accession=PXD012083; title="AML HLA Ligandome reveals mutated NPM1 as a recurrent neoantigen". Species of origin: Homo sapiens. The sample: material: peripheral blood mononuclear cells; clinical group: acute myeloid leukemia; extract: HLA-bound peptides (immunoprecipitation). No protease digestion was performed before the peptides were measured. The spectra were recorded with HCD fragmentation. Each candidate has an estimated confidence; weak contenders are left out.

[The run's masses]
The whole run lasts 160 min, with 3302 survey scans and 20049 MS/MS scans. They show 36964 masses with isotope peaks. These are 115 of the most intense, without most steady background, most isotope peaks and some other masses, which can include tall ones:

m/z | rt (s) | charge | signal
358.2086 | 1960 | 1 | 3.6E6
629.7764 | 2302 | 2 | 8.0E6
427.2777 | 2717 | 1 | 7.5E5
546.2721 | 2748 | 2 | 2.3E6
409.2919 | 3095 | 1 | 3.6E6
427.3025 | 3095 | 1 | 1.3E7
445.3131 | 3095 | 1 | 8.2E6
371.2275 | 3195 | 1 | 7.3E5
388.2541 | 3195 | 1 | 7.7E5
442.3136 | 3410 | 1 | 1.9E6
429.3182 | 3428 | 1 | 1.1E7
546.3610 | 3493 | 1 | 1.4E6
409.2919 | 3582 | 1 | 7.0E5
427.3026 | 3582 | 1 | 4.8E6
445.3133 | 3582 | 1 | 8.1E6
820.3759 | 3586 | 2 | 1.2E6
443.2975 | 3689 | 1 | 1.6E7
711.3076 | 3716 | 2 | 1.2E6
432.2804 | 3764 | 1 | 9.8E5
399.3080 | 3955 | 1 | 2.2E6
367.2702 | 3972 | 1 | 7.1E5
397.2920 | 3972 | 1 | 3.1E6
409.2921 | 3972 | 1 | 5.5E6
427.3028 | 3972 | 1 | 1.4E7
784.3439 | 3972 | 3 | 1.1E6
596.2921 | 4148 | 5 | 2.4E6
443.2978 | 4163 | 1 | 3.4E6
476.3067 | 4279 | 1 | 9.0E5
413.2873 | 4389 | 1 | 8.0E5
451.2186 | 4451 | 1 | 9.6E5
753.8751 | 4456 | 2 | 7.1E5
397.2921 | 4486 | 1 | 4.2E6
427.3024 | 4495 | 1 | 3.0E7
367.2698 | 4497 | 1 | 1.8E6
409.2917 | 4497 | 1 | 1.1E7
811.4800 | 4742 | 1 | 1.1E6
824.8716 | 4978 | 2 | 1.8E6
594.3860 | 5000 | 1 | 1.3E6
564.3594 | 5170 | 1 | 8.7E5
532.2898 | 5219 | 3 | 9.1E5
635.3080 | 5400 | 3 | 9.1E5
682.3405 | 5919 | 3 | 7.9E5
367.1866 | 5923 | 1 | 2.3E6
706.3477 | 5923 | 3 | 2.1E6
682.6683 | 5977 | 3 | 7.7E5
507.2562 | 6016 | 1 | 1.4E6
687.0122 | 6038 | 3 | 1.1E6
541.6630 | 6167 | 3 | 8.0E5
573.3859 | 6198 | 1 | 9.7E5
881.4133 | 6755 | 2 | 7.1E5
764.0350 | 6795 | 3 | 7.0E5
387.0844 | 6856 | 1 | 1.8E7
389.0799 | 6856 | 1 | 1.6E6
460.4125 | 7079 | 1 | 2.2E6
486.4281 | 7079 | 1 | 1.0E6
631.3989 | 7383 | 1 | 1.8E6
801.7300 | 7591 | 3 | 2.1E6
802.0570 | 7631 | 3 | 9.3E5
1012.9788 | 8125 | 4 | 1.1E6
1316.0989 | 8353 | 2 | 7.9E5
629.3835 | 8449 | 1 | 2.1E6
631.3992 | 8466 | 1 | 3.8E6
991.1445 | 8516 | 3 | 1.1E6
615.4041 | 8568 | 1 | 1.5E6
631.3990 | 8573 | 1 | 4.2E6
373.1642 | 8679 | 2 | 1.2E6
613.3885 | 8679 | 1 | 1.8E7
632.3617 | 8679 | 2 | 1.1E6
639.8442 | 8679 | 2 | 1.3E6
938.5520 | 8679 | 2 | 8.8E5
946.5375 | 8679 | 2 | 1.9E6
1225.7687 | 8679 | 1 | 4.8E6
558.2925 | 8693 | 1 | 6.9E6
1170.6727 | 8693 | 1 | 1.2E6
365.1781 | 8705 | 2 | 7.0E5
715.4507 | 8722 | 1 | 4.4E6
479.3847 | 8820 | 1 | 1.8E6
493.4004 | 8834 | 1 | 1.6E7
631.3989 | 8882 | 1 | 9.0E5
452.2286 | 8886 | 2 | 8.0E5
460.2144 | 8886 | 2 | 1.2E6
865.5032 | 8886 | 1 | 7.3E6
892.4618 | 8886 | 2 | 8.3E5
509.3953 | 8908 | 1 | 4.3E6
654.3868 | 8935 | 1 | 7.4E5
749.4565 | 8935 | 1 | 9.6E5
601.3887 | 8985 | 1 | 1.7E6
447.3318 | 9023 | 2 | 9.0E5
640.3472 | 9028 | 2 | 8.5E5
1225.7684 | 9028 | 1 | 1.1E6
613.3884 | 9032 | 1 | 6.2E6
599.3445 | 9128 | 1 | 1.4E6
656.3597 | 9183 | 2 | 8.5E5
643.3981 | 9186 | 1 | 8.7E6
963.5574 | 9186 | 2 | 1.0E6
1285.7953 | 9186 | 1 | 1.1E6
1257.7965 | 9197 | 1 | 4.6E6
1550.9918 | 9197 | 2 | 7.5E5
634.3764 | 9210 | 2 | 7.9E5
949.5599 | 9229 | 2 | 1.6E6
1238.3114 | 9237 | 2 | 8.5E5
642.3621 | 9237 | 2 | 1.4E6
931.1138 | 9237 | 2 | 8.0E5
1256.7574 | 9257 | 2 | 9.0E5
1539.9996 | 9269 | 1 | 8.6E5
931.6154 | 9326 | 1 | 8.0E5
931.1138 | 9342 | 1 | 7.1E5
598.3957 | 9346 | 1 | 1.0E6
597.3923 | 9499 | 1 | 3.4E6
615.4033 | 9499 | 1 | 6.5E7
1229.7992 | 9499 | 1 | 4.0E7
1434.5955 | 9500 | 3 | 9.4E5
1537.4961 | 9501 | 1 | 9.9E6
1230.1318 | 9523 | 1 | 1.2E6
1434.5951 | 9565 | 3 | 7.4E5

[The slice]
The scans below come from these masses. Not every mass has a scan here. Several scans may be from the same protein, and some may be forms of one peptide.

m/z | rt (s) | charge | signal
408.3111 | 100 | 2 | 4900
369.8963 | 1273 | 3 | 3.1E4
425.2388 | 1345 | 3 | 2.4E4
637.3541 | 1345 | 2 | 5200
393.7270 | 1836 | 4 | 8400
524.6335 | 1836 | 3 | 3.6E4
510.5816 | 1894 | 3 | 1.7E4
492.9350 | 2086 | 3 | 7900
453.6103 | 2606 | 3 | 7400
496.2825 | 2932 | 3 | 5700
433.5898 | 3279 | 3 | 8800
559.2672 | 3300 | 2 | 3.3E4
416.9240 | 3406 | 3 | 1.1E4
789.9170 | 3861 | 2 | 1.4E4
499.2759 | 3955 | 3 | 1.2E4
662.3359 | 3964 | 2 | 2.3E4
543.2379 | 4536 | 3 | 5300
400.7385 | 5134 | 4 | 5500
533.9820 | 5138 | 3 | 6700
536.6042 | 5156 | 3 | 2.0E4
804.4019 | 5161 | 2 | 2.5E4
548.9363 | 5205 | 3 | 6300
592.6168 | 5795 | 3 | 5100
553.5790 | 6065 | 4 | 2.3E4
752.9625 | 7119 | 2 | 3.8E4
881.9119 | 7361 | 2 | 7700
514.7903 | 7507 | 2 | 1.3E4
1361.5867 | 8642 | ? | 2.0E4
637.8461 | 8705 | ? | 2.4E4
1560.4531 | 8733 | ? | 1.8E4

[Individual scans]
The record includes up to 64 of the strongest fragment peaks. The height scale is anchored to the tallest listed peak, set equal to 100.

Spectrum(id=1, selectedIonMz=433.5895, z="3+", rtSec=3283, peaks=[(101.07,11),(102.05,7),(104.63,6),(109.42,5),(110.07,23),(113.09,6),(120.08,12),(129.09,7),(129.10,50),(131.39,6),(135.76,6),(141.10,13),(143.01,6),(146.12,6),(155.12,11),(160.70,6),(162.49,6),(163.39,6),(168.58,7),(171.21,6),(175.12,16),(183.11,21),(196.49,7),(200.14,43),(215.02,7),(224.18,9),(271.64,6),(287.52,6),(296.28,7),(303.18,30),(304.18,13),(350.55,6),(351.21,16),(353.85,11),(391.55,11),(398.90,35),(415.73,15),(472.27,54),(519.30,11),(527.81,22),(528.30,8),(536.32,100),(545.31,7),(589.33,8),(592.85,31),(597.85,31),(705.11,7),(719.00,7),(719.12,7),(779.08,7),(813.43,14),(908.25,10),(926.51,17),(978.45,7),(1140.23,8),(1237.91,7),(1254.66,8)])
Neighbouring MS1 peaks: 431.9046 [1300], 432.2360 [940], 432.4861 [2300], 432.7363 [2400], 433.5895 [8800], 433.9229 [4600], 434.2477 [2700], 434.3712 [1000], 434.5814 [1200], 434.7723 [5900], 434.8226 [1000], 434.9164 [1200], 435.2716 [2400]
Assignment: NLKLERLEQR
ID confidence: near certain
Interpreted peaks: 175.12 [y1], 303.18 [y2], 545.31 [y4], 351.21 [y5^2], 415.73 [y6^2], 472.27 [y7^2], 536.32 [y8^2], 592.85 [y9^2], 926.51 [y7-NH3], 527.81 [y8-NH3^2], 200.14 [a2], 101.07 [imm. Q], 102.05 [imm. E]

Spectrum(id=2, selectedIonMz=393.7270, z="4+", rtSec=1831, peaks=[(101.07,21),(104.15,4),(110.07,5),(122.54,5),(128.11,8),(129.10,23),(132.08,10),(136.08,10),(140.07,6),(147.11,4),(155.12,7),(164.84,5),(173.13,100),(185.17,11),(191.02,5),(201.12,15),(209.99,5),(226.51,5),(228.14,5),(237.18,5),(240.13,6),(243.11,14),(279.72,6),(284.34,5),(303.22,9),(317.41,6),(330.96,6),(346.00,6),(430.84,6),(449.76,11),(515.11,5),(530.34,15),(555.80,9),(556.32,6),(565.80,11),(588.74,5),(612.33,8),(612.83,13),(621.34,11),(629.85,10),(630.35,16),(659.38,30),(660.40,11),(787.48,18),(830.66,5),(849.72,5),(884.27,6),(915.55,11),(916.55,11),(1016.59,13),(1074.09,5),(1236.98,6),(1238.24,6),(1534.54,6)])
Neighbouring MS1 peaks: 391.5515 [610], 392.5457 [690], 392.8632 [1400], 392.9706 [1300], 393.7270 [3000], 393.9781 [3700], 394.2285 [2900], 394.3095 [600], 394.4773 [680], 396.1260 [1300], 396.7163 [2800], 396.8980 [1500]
Assignment: TVINQTQKENLRK
ID confidence: near certain
Interpreted peaks: 147.11 [y1], 303.22 [y2], 530.34 [y4], 659.38 [y5], 787.48 [y6], 915.55 [y7], 1016.59 [y8], 629.85 [y10^2], 201.12 [b2], 129.10 [y1-H2O], 449.76 [y7-NH3^2], 621.34 [y10-NH3^2], 173.13 [a2], 228.14 [int. IN], 243.11 [int. NQ], 101.07 [imm. Q], 916.55 [y7 M+1]

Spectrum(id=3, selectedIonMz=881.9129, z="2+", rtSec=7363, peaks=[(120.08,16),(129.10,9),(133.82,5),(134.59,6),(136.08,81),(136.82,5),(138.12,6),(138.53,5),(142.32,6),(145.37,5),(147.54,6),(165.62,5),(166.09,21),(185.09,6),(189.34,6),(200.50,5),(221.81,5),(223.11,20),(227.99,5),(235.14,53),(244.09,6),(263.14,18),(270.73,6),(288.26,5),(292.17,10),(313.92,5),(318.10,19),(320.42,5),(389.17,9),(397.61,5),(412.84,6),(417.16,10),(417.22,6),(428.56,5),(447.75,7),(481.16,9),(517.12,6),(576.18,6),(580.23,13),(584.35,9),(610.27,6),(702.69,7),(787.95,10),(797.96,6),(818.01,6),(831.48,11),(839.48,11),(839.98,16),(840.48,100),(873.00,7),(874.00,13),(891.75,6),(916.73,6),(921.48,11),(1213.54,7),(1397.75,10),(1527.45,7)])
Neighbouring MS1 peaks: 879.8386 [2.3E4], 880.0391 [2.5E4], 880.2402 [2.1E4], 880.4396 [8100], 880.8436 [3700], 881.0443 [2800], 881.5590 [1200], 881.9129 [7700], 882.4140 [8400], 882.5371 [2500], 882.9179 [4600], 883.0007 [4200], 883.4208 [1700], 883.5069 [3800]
Assignment: VYSDDVYKENLVDGF
ID confidence: very likely
Interpreted peaks: 166.09 [y1], 223.11 [y2], 263.14 [b2], 580.23 [b5], 1213.54 [b10], 235.14 [a2], 318.10 [int. SDD], 417.16 [int. SDDV], 481.16 [int. YSDD], 120.08 [imm. F], 136.08 [imm. Y]

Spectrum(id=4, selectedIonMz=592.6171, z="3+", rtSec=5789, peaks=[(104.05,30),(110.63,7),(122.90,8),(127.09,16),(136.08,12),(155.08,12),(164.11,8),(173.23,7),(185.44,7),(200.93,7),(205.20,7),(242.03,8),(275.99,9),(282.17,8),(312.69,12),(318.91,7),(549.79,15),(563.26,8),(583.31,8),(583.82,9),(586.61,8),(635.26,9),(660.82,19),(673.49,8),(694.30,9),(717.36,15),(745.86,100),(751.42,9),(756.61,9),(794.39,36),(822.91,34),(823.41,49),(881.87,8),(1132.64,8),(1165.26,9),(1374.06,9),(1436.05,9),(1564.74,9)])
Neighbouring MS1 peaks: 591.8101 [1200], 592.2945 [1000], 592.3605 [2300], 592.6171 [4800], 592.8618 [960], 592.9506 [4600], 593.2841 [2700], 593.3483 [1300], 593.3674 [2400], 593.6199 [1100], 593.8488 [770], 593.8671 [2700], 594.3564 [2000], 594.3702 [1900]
Assignment: MGPGIDRLGGAGMERMGA
ID confidence: very likely
Interpreted peaks: 563.26 [y5], 694.30 [y6], 660.82 [y13^2], 717.36 [y14^2], 745.86 [y15^2], 794.39 [y16^2], 822.91 [y17^2], 823.41 [b8-NH3], 586.61 [precursor-H2O^3], 127.09 [int. GP-CO], 155.08 [int. GP], 104.05 [imm. M]

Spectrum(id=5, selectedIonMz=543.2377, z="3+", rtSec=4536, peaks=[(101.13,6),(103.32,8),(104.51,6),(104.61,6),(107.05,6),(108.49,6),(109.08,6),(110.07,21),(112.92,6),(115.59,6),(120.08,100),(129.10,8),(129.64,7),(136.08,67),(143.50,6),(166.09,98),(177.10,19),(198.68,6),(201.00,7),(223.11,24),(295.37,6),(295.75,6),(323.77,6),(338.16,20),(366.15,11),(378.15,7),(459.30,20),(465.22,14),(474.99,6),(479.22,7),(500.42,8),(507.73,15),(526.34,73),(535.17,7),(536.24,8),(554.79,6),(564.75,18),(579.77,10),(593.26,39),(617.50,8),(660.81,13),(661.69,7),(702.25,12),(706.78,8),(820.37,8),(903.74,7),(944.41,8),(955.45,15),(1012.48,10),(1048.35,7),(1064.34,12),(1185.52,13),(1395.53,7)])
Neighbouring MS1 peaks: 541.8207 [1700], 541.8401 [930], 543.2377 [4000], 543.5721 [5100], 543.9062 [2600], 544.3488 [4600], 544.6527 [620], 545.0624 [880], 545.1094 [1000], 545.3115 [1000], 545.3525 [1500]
Assignment: GGGGHGSSRGFGGGGYGGF
ID confidence: very likely
Interpreted peaks: 166.09 [y1], 223.11 [y2], 366.15 [b5], 479.22 [b11^2], 507.73 [b12^2], 536.24 [b13^2], 564.75 [b14^2], 1185.52 [b15], 593.26 [b15^2], 338.16 [a5], 110.07 [imm. H], 120.08 [imm. F], 136.08 [imm. Y]

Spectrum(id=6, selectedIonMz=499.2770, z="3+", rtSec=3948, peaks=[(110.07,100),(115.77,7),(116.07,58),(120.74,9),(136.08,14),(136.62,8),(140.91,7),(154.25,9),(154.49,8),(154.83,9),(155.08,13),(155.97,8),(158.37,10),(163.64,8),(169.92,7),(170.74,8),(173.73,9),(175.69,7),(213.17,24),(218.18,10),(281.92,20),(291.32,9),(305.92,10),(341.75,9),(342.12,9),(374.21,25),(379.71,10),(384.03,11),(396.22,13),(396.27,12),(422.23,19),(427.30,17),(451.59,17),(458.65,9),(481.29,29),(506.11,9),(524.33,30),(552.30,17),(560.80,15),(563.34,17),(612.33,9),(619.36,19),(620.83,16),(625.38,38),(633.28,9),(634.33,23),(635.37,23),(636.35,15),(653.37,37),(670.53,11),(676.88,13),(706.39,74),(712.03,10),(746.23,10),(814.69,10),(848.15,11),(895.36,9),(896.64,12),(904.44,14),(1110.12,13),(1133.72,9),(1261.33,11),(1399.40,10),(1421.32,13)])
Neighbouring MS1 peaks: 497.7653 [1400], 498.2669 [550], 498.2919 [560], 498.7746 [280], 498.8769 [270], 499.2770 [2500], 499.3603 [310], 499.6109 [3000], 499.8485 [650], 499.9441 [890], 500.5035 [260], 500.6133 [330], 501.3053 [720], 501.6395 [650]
Assignment: RPGIGATHSSRFIP
ID confidence: near certain
Interpreted peaks: 116.07 [y1], 619.36 [y5], 706.39 [y6], 422.23 [y7^2], 481.29 [b5], 653.37 [b7], 560.80 [b11^2], 634.33 [b12^2], 635.37 [b7-H2O], 636.35 [b7-NH3], 552.30 [b11-NH3^2], 625.38 [a7], 155.08 [int. PG], 396.22 [int. PGIGA], 110.07 [imm. H]

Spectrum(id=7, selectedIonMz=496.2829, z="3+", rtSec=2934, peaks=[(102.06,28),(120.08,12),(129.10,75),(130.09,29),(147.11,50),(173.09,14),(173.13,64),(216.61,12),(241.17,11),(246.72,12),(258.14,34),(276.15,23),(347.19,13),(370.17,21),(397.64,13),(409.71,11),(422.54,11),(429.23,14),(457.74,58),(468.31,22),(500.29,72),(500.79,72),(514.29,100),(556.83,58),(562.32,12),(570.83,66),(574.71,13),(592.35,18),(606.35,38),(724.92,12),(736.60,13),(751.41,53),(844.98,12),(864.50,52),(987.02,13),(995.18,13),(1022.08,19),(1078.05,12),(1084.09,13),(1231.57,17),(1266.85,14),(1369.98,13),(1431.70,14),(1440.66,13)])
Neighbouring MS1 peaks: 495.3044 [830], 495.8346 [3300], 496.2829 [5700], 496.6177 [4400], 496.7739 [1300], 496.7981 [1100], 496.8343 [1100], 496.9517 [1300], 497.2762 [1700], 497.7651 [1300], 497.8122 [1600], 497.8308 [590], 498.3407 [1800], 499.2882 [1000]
Assignment: RLRSGGTEGLLAEK
ID confidence: very likely
Interpreted peaks: 147.11 [y1], 276.15 [y2], 347.19 [y3], 429.23 [b8^2], 457.74 [b9^2], 514.29 [b10^2], 570.83 [b11^2], 606.35 [b12^2], 129.10 [y1-H2O], 130.09 [y1-NH3], 258.14 [y2-H2O], 562.32 [b11-NH3^2], 102.06 [imm. E]

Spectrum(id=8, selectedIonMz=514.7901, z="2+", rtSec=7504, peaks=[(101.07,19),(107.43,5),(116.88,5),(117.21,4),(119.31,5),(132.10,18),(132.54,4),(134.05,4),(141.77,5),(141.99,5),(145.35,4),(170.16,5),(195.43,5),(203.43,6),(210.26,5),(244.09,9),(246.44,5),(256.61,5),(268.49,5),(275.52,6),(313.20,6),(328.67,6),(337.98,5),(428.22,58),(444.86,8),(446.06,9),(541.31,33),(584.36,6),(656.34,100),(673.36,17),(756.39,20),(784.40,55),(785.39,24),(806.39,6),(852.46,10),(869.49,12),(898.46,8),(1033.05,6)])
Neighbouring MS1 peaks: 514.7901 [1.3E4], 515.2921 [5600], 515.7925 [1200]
Assignment: RGVDLDQLL
ID confidence: near certain
Interpreted peaks: 132.10 [y1], 313.20 [b3], 428.22 [b4], 541.31 [b5], 656.34 [b6], 328.67 [b6^2], 784.40 [b7], 244.09 [int. DQ], 101.07 [imm. Q]

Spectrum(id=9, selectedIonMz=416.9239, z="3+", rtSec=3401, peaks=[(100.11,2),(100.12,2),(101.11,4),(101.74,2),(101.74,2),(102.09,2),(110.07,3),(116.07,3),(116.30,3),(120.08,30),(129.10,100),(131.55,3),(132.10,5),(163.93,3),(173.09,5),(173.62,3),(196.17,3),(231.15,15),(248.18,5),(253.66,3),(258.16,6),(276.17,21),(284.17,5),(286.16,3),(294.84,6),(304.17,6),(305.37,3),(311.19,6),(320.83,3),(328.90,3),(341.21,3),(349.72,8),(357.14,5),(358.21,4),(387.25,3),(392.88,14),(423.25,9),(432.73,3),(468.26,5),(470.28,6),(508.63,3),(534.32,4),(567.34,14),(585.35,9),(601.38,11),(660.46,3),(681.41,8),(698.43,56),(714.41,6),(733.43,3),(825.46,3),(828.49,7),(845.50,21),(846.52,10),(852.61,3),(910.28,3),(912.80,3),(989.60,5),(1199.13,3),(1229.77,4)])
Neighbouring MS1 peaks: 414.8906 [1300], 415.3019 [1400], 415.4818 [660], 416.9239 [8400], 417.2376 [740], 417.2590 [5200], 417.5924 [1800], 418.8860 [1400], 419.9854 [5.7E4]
Assignment: KFKFPGRQKI
ID confidence: near certain
Interpreted peaks: 132.10 [y1], 601.38 [y5], 698.43 [y6], 349.72 [y6^2], 845.50 [y7], 423.25 [y7^2], 276.17 [b2], 681.41 [y6-NH3], 341.21 [y6-NH3^2], 258.16 [b2-H2O], 101.11 [a1], 248.18 [a2], 311.19 [int. PGR], 470.28 [int. GRQK], 567.34 [int. PGRQK], 120.08 [imm. F]

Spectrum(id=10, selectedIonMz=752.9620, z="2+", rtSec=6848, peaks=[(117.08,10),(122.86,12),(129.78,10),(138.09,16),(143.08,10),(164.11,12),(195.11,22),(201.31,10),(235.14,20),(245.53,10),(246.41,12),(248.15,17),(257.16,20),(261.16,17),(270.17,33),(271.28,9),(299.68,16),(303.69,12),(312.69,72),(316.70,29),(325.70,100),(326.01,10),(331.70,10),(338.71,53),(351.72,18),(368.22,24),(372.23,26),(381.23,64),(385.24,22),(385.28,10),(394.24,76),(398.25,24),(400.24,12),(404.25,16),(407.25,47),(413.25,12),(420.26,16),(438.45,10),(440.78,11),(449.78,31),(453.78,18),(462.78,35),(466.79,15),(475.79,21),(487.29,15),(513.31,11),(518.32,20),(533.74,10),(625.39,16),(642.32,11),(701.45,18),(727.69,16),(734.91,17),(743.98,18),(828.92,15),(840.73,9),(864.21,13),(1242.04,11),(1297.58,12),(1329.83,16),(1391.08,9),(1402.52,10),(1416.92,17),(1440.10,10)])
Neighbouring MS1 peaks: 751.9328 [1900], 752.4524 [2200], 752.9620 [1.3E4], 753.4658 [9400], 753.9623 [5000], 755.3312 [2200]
Assignment: unknown

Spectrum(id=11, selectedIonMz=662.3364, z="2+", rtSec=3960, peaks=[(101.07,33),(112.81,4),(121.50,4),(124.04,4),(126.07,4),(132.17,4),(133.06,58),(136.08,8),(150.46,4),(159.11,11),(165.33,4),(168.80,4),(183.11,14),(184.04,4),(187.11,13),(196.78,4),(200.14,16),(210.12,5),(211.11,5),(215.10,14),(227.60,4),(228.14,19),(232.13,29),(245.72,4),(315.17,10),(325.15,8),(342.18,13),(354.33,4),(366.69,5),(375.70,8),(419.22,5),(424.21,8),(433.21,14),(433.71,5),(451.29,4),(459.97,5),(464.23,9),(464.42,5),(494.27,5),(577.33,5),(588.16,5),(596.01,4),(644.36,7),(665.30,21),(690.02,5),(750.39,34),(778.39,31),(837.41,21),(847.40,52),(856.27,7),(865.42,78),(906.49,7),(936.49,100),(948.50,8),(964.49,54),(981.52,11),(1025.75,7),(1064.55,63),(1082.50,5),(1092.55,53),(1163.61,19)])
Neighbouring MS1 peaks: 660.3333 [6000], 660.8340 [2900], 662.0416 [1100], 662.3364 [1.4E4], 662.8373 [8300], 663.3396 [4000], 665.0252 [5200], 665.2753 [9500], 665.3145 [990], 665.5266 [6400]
Assignment: GSYRGGSISVQVN
ID confidence: near certain
Interpreted peaks: 133.06 [y1], 232.13 [y2], 464.23 [b4], 665.30 [b7], 778.39 [b8], 865.42 [b9], 433.21 [b9^2], 964.49 [b10], 1092.55 [b11], 215.10 [y2-NH3], 342.18 [y3-H2O], 847.40 [b9-H2O], 424.21 [b9-H2O^2], 750.39 [a8], 936.49 [a10], 1064.55 [a11], 159.11 [int. SV-CO], 187.11 [int. SV], 200.14 [int. VQ-CO], 228.14 [int. VQ], 315.17 [int. SVQ], 101.07 [imm. Q], 136.08 [imm. Y]

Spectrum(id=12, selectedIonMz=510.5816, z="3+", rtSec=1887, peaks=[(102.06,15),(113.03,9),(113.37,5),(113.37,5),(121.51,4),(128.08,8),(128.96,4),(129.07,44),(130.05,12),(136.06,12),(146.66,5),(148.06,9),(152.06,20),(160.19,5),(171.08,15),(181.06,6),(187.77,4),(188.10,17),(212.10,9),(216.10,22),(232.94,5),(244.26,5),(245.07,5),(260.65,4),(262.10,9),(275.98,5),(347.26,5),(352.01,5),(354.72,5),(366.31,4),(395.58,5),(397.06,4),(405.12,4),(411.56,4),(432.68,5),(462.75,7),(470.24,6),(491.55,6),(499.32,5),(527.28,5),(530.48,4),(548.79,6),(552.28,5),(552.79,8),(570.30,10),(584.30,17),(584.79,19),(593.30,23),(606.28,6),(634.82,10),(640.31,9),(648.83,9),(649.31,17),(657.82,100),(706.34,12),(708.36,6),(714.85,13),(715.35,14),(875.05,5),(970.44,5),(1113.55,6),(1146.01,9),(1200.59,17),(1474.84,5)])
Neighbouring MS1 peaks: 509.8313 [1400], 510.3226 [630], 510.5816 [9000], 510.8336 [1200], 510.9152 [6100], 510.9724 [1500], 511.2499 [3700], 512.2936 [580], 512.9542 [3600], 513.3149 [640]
Assignment: TNPNARLRSEENE
ID confidence: near certain
Interpreted peaks: 148.06 [y1], 262.10 [y2], 552.28 [y9^2], 657.82 [y11^2], 714.85 [y12^2], 216.10 [b2], 570.30 [b10^2], 634.82 [b11^2], 130.05 [y1-H2O], 245.07 [y2-NH3], 648.83 [y11-H2O^2], 649.31 [y11-NH3^2], 706.34 [y12-NH3^2], 188.10 [a2], 102.06 [imm. E], 715.35 [y12^2 M+1]

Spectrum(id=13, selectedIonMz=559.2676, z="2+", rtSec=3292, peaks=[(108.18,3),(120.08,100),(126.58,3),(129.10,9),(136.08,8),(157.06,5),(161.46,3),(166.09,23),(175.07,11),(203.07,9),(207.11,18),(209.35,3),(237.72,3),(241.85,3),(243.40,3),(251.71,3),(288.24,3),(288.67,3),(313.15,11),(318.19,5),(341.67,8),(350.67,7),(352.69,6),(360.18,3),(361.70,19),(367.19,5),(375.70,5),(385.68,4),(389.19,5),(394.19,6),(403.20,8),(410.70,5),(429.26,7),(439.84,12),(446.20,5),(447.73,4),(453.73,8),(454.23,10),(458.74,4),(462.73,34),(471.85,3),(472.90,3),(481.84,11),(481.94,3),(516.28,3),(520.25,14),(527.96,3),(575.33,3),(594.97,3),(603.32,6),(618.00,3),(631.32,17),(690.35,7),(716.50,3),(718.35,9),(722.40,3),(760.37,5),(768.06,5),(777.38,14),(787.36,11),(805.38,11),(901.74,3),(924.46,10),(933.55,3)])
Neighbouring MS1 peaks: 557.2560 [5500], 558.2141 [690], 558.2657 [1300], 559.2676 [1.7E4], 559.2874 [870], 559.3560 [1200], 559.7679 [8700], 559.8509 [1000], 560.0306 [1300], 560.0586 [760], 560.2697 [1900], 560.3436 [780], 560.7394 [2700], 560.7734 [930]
Assignment: SDSRGKSSFF
ID confidence: near certain
Interpreted peaks: 166.09 [y1], 313.15 [y2], 203.07 [b2], 446.20 [b4], 631.32 [b6], 718.35 [b7], 805.38 [b8], 403.20 [b8^2], 350.67 [b7-H2O^2], 394.19 [b8-H2O^2], 175.07 [a2], 603.32 [a6], 690.35 [a7], 777.38 [a8], 429.26 [int. SRGK], 120.08 [imm. F]

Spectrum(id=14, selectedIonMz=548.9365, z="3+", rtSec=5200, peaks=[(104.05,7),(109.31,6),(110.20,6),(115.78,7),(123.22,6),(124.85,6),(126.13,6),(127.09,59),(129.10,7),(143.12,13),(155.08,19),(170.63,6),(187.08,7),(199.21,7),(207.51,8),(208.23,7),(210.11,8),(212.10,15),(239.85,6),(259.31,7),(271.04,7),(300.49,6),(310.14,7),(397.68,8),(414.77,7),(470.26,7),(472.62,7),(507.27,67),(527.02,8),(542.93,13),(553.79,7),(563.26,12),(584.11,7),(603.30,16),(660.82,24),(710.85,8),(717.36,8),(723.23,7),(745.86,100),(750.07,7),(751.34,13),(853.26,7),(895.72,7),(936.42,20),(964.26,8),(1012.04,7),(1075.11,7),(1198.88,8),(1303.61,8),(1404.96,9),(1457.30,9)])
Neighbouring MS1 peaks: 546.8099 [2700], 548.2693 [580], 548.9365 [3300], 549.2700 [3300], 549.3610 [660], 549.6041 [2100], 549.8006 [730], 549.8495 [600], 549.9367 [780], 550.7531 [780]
Compared with scan 4, the neutral mass is about 131.04 Da lighter. Shared peaks include that scan's y5, y13^2, y14^2 and y15^2.
Assignment: GPGIDRLGGAGMERMGA
ID confidence: very likely
Interpreted peaks: 563.26 [y5], 751.34 [y7], 936.42 [y10], 603.30 [y12^2], 660.82 [y13^2], 717.36 [y14^2], 745.86 [y15^2], 155.08 [b2], 212.10 [b3], 1303.61 [y13-NH3], 127.09 [a2], 542.93 [precursor-H2O^3], 104.05 [imm. M]

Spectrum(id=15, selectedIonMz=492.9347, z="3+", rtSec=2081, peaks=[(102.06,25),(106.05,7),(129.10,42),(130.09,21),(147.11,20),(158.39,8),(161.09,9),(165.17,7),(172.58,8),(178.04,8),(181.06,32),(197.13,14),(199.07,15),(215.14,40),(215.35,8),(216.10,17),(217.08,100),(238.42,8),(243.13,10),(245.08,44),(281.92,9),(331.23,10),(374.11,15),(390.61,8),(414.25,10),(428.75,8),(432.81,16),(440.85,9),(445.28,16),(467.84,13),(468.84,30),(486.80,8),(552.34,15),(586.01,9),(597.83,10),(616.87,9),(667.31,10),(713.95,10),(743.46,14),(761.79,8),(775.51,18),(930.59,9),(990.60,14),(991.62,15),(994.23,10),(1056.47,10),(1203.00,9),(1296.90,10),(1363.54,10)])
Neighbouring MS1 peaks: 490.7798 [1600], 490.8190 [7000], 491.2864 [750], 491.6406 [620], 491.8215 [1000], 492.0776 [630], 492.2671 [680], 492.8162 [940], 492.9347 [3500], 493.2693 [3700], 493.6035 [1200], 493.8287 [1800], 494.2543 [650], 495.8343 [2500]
Assignment: DEELTNTSKKALK
ID confidence: near certain
Interpreted peaks: 147.11 [y1], 331.23 [y3], 775.51 [y7], 445.28 [y8^2], 990.60 [y9], 552.34 [y10^2], 616.87 [y11^2], 245.08 [b2], 374.11 [b3], 129.10 [y1-H2O], 130.09 [y1-NH3], 486.80 [y9-H2O^2], 217.08 [a2], 102.06 [imm. E]

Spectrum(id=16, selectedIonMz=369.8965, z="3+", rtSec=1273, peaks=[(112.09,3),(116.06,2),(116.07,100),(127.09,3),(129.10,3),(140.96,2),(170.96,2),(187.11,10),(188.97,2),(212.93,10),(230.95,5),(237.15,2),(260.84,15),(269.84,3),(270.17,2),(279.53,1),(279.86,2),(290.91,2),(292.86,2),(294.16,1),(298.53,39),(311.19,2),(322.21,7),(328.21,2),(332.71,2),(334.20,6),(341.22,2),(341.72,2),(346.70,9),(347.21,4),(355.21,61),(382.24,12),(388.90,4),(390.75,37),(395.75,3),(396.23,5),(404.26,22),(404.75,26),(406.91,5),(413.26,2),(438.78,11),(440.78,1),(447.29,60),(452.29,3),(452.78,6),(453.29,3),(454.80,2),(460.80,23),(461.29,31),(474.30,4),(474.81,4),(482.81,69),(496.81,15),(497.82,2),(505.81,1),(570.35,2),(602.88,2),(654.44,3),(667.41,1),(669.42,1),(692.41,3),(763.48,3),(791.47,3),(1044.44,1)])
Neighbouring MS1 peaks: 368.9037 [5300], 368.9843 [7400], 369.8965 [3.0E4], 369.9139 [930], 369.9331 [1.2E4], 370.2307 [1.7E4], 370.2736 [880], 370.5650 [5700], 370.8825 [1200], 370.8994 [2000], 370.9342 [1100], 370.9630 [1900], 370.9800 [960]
Assignment: GPRKGGRVIAP
ID confidence: near certain
Interpreted peaks: 116.07 [y1], 187.11 [y2], 669.42 [y7], 311.19 [b3], 355.21 [b7^2], 404.75 [b8^2], 461.29 [b9^2], 496.81 [b10^2], 294.16 [b3-NH3], 692.41 [b7-NH3], 346.70 [b7-NH3^2], 791.47 [b8-NH3], 395.75 [b8-H2O^2], 396.23 [b8-NH3^2], 452.29 [b9-H2O^2], 452.78 [b9-NH3^2], 127.09 [a2], 112.09 [imm. R-NH3]

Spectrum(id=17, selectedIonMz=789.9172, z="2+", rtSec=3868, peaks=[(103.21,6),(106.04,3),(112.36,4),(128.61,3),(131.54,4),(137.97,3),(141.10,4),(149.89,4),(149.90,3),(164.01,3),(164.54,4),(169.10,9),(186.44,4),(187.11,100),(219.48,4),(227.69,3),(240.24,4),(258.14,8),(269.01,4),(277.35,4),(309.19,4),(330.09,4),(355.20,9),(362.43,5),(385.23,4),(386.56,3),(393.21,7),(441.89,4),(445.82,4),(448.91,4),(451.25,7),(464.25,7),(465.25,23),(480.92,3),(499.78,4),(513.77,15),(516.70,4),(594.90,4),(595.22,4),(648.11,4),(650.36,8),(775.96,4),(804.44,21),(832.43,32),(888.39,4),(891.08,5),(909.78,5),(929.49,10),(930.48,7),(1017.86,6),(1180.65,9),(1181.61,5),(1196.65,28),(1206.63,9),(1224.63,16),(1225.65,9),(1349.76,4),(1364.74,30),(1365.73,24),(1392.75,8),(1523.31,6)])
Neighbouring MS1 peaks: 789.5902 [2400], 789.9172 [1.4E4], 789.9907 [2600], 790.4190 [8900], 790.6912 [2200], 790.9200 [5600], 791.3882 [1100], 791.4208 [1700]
Assignment: (ac)-SKRPSYAPPPTPAPA
ID confidence: very likely
Interpreted peaks: 187.11 [y2], 355.20 [y4], 650.36 [y7], 258.14 [b2], 832.43 [b7], 929.49 [b8], 465.25 [b8^2], 513.77 [b9^2], 1224.63 [b11], 1392.75 [b13], 169.10 [y2-H2O], 1206.63 [b11-H2O], 804.44 [a7], 1196.65 [a11], 1364.74 [a13], 393.21 [int. PPPT], 464.25 [int. PPTPA]

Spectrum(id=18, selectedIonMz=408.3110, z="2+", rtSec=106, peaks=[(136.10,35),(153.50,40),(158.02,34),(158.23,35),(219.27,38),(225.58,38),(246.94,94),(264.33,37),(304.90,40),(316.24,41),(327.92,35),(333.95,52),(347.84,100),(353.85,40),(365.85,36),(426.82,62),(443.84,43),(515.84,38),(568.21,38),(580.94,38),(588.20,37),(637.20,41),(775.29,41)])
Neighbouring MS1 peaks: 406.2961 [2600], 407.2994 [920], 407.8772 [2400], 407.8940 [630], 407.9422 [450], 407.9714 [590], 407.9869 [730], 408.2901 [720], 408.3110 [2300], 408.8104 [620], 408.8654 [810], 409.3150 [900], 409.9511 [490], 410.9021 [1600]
Assignment: none found

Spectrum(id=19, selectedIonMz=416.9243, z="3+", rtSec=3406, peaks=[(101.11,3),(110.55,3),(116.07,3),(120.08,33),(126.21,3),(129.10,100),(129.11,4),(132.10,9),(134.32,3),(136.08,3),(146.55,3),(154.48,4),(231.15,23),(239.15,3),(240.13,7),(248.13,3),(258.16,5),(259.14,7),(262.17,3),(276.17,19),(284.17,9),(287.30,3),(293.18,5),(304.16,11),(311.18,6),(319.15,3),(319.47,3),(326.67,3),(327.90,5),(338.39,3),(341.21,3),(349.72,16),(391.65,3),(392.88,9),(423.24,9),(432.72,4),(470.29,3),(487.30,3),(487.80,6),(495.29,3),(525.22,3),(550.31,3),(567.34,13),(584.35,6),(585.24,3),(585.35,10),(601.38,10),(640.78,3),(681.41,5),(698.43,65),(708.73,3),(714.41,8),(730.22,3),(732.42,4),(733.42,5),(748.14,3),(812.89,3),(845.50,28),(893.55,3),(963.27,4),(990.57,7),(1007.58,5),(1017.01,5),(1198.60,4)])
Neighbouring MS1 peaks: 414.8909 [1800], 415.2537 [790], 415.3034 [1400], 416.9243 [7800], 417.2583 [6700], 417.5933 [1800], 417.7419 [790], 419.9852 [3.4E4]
The same precursor as scan 9 and at about the same time. Shared peaks include scan 9's b2, y1, y5, y6, y6^2 and y7.
Assignment: KFKFPGRQKI
ID confidence: near certain
Interpreted peaks: 132.10 [y1], 601.38 [y5], 698.43 [y6], 349.72 [y6^2], 845.50 [y7], 487.30 [y8^2], 276.17 [b2], 495.29 [b8^2], 584.35 [y5-NH3], 681.41 [y6-NH3], 341.21 [y6-NH3^2], 258.16 [b2-H2O], 259.14 [b2-NH3], 101.11 [a1], 311.18 [int. PGR], 423.24 [int. FKF], 120.08 [imm. F]

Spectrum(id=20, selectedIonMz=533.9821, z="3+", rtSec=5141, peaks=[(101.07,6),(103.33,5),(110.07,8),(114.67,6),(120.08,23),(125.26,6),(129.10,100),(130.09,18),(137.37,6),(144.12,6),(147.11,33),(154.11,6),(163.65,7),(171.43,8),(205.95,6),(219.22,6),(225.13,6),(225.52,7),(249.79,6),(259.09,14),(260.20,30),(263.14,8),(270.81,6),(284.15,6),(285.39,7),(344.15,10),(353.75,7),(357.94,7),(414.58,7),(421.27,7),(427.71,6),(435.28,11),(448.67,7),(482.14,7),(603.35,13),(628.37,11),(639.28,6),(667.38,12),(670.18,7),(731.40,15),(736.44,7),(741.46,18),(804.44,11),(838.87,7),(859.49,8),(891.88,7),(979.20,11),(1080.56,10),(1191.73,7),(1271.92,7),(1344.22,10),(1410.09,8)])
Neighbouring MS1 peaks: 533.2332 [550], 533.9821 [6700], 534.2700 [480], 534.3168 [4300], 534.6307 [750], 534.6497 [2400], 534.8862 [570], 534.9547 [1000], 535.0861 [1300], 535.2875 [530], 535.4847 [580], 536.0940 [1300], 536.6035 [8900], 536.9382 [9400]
Assignment: KKEELLKQLDDLK
ID confidence: near certain
Interpreted peaks: 147.11 [y1], 260.20 [y2], 603.35 [y5], 731.40 [y6], 859.49 [y7], 736.44 [y12^2], 129.10 [b2^2], 628.37 [b5], 741.46 [b6], 435.28 [b7^2], 130.09 [y1-NH3], 259.09 [int. EE], 344.15 [int. LDD], 101.07 [imm. Q]

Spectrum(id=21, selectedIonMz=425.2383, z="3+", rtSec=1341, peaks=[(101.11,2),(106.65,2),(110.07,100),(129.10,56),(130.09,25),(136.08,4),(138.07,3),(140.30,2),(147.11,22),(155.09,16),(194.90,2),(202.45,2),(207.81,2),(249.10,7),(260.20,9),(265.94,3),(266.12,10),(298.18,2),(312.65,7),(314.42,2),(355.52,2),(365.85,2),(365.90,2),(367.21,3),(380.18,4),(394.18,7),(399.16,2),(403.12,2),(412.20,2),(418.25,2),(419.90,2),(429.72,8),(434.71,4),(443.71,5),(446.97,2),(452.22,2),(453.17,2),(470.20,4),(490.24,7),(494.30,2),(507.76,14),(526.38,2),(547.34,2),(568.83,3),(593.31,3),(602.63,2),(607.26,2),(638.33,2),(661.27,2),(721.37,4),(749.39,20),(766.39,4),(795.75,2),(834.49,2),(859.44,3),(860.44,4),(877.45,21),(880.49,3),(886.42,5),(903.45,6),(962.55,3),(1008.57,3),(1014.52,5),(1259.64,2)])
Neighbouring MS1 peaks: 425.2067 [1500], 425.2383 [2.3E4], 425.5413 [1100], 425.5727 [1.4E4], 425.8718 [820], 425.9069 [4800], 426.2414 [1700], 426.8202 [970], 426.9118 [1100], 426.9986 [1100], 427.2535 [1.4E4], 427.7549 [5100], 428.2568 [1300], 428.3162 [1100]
Assignment: HQSDRYVKIK
ID confidence: near certain
Interpreted peaks: 147.11 [y1], 260.20 [y2], 1008.57 [y8], 568.83 [y9^2], 266.12 [b2], 312.65 [b5^2], 394.18 [b6^2], 886.42 [b7], 443.71 [b7^2], 1014.52 [b8], 507.76 [b8^2], 129.10 [y1-H2O], 130.09 [y1-NH3], 249.10 [b2-NH3], 607.26 [b5-NH3], 434.71 [b7-H2O^2], 547.34 [int. RYVK], 101.11 [imm. K], 110.07 [imm. H], 136.08 [imm. Y]

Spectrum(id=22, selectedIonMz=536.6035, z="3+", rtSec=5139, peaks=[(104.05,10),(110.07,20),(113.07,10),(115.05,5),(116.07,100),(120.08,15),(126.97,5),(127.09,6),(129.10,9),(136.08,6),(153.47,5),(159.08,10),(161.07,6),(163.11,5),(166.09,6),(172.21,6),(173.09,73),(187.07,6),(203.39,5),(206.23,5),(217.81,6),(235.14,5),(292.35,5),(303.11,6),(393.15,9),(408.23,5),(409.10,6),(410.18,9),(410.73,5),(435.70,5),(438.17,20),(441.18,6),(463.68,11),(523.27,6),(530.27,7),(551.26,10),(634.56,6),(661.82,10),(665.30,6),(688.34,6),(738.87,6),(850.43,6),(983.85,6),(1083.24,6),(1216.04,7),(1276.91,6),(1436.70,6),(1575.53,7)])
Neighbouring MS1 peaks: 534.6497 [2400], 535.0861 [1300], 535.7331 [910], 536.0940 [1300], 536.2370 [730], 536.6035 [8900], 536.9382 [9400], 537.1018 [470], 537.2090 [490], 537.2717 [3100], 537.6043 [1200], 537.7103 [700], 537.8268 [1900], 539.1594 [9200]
Assignment: DANHLNKGIGMGNIGP
ID confidence: near certain
Interpreted peaks: 116.07 [y1], 173.09 [y2], 187.07 [b2], 438.17 [b4], 551.26 [b5], 665.30 [b6], 850.43 [b8], 661.82 [b13^2], 159.08 [a2], 410.18 [a4], 523.27 [a5], 303.11 [int. MGN], 104.05 [imm. M], 110.07 [imm. H]

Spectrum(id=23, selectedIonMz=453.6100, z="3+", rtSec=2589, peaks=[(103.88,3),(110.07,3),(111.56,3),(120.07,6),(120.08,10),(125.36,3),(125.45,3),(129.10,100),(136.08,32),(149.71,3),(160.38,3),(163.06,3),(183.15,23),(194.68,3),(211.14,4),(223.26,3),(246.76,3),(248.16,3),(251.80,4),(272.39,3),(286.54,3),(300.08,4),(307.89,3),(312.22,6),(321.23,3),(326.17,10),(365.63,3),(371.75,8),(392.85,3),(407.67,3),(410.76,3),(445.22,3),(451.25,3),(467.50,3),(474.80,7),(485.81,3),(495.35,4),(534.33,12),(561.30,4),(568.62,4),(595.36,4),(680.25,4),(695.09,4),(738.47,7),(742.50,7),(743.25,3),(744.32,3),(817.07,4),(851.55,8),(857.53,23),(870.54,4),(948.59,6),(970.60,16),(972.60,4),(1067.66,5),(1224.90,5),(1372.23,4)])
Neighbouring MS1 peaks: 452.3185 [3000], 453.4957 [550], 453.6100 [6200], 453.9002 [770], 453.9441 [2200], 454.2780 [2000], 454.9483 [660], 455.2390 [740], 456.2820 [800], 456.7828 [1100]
Assignment: KKFSRPLLPATT
ID confidence: very likely
Could also be: YKPLDLRPKKT - long shot
The fragments do not clearly separate these candidates.
Interpreted peaks, assuming the first: 120.07 [y1], 129.10 [b2^2], 857.53 [b7], 970.60 [b8], 485.81 [b8^2], 1067.66 [b9], 534.33 [b9^2], 183.15 [int. PL-CO], 211.14 [int. PL], 120.08 [imm. F]

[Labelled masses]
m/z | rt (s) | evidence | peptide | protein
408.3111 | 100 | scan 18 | unlabelled | -
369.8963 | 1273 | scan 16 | GPRKGGRVIAP | C19orf53
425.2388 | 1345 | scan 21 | HQSDRYVKIK | RPL32
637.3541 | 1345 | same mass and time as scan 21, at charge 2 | HQSDRYVKIK | RPL32
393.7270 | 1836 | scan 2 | TVINQTQKENLRK | RPL35
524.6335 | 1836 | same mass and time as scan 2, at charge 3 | TVINQTQKENLRK | RPL35
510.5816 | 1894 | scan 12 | TNPNARLRSEENE | RPL32
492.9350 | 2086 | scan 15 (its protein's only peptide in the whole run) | DEELTNTSKKALK | DDX27 (rests on one peptide)
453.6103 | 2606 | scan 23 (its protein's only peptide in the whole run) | KKFSRPLLPATT | PSD3 (rests on one peptide)
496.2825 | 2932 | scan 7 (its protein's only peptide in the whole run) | RLRSGGTEGLLAEK | SRP68 (rests on one peptide)
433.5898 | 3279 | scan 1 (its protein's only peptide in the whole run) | NLKLERLEQR | BUD13 (rests on one peptide)
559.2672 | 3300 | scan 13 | SDSRGKSSFF | DDX3X
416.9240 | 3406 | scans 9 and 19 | KFKFPGRQKI | RPL10 (or a close relative)
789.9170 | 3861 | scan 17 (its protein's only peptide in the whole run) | (ac)-SKRPSYAPPPTPAPA | SMARCE1 (rests on one peptide)
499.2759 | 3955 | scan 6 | RPGIGATHSSRFIP | RPS15
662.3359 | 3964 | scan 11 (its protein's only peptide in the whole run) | GSYRGGSISVQVN | NOLC1 (rests on one peptide)
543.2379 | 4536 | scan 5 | GGGGHGSSRGFGGGGYGGF | DDX3X
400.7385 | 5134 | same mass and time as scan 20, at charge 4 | KKEELLKQLDDLK | RPL35
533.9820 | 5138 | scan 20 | KKEELLKQLDDLK | RPL35
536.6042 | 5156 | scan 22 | DANHLNKGIGMGNIGP | HNRNPM
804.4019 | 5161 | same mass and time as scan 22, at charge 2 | DANHLNKGIGMGNIGP | HNRNPM
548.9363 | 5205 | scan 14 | GPGIDRLGGAGMERMGA | HNRNPM
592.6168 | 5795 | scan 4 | MGPGIDRLGGAGMERMGA | HNRNPM
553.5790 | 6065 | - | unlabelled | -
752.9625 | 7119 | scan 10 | unlabelled | -
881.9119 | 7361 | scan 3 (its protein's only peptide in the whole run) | VYSDDVYKENLVDGF | NELFE (rests on one peptide)
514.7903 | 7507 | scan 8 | RGVDLDQLL | RPS15
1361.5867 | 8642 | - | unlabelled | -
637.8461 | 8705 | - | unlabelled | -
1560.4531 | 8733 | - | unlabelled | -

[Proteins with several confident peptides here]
- Scans 2 and 20: 2 peptides of Large ribosomal subunit protein uL29 (RPL35, P42766). These scans cover residues 13-25 and 59-71 of its 123 residues.
- Scans 4, 14 and 22: 3 peptides of Heterogeneous nuclear ribonucleoprotein M (HNRNPM, P52272). These scans cover residues 316-331 and 404-421 of its 730 residues.
- Scans 5 and 13: 2 peptides of ATP-dependent RNA helicase DDX3X (DDX3X, O00571). These scans cover residues 76-85 and 624-642 of its 662 residues.
- Scans 6 and 8: 2 peptides of Small ribosomal subunit protein uS19 (RPS15, P62841). These scans cover residues 18-26 and 130-143 of its 145 residues.
- Scans 12 and 21: 2 peptides of Large ribosomal subunit protein eL32 (RPL32, P62910). These scans cover residues 23-32 and 123-135 of its 135 residues.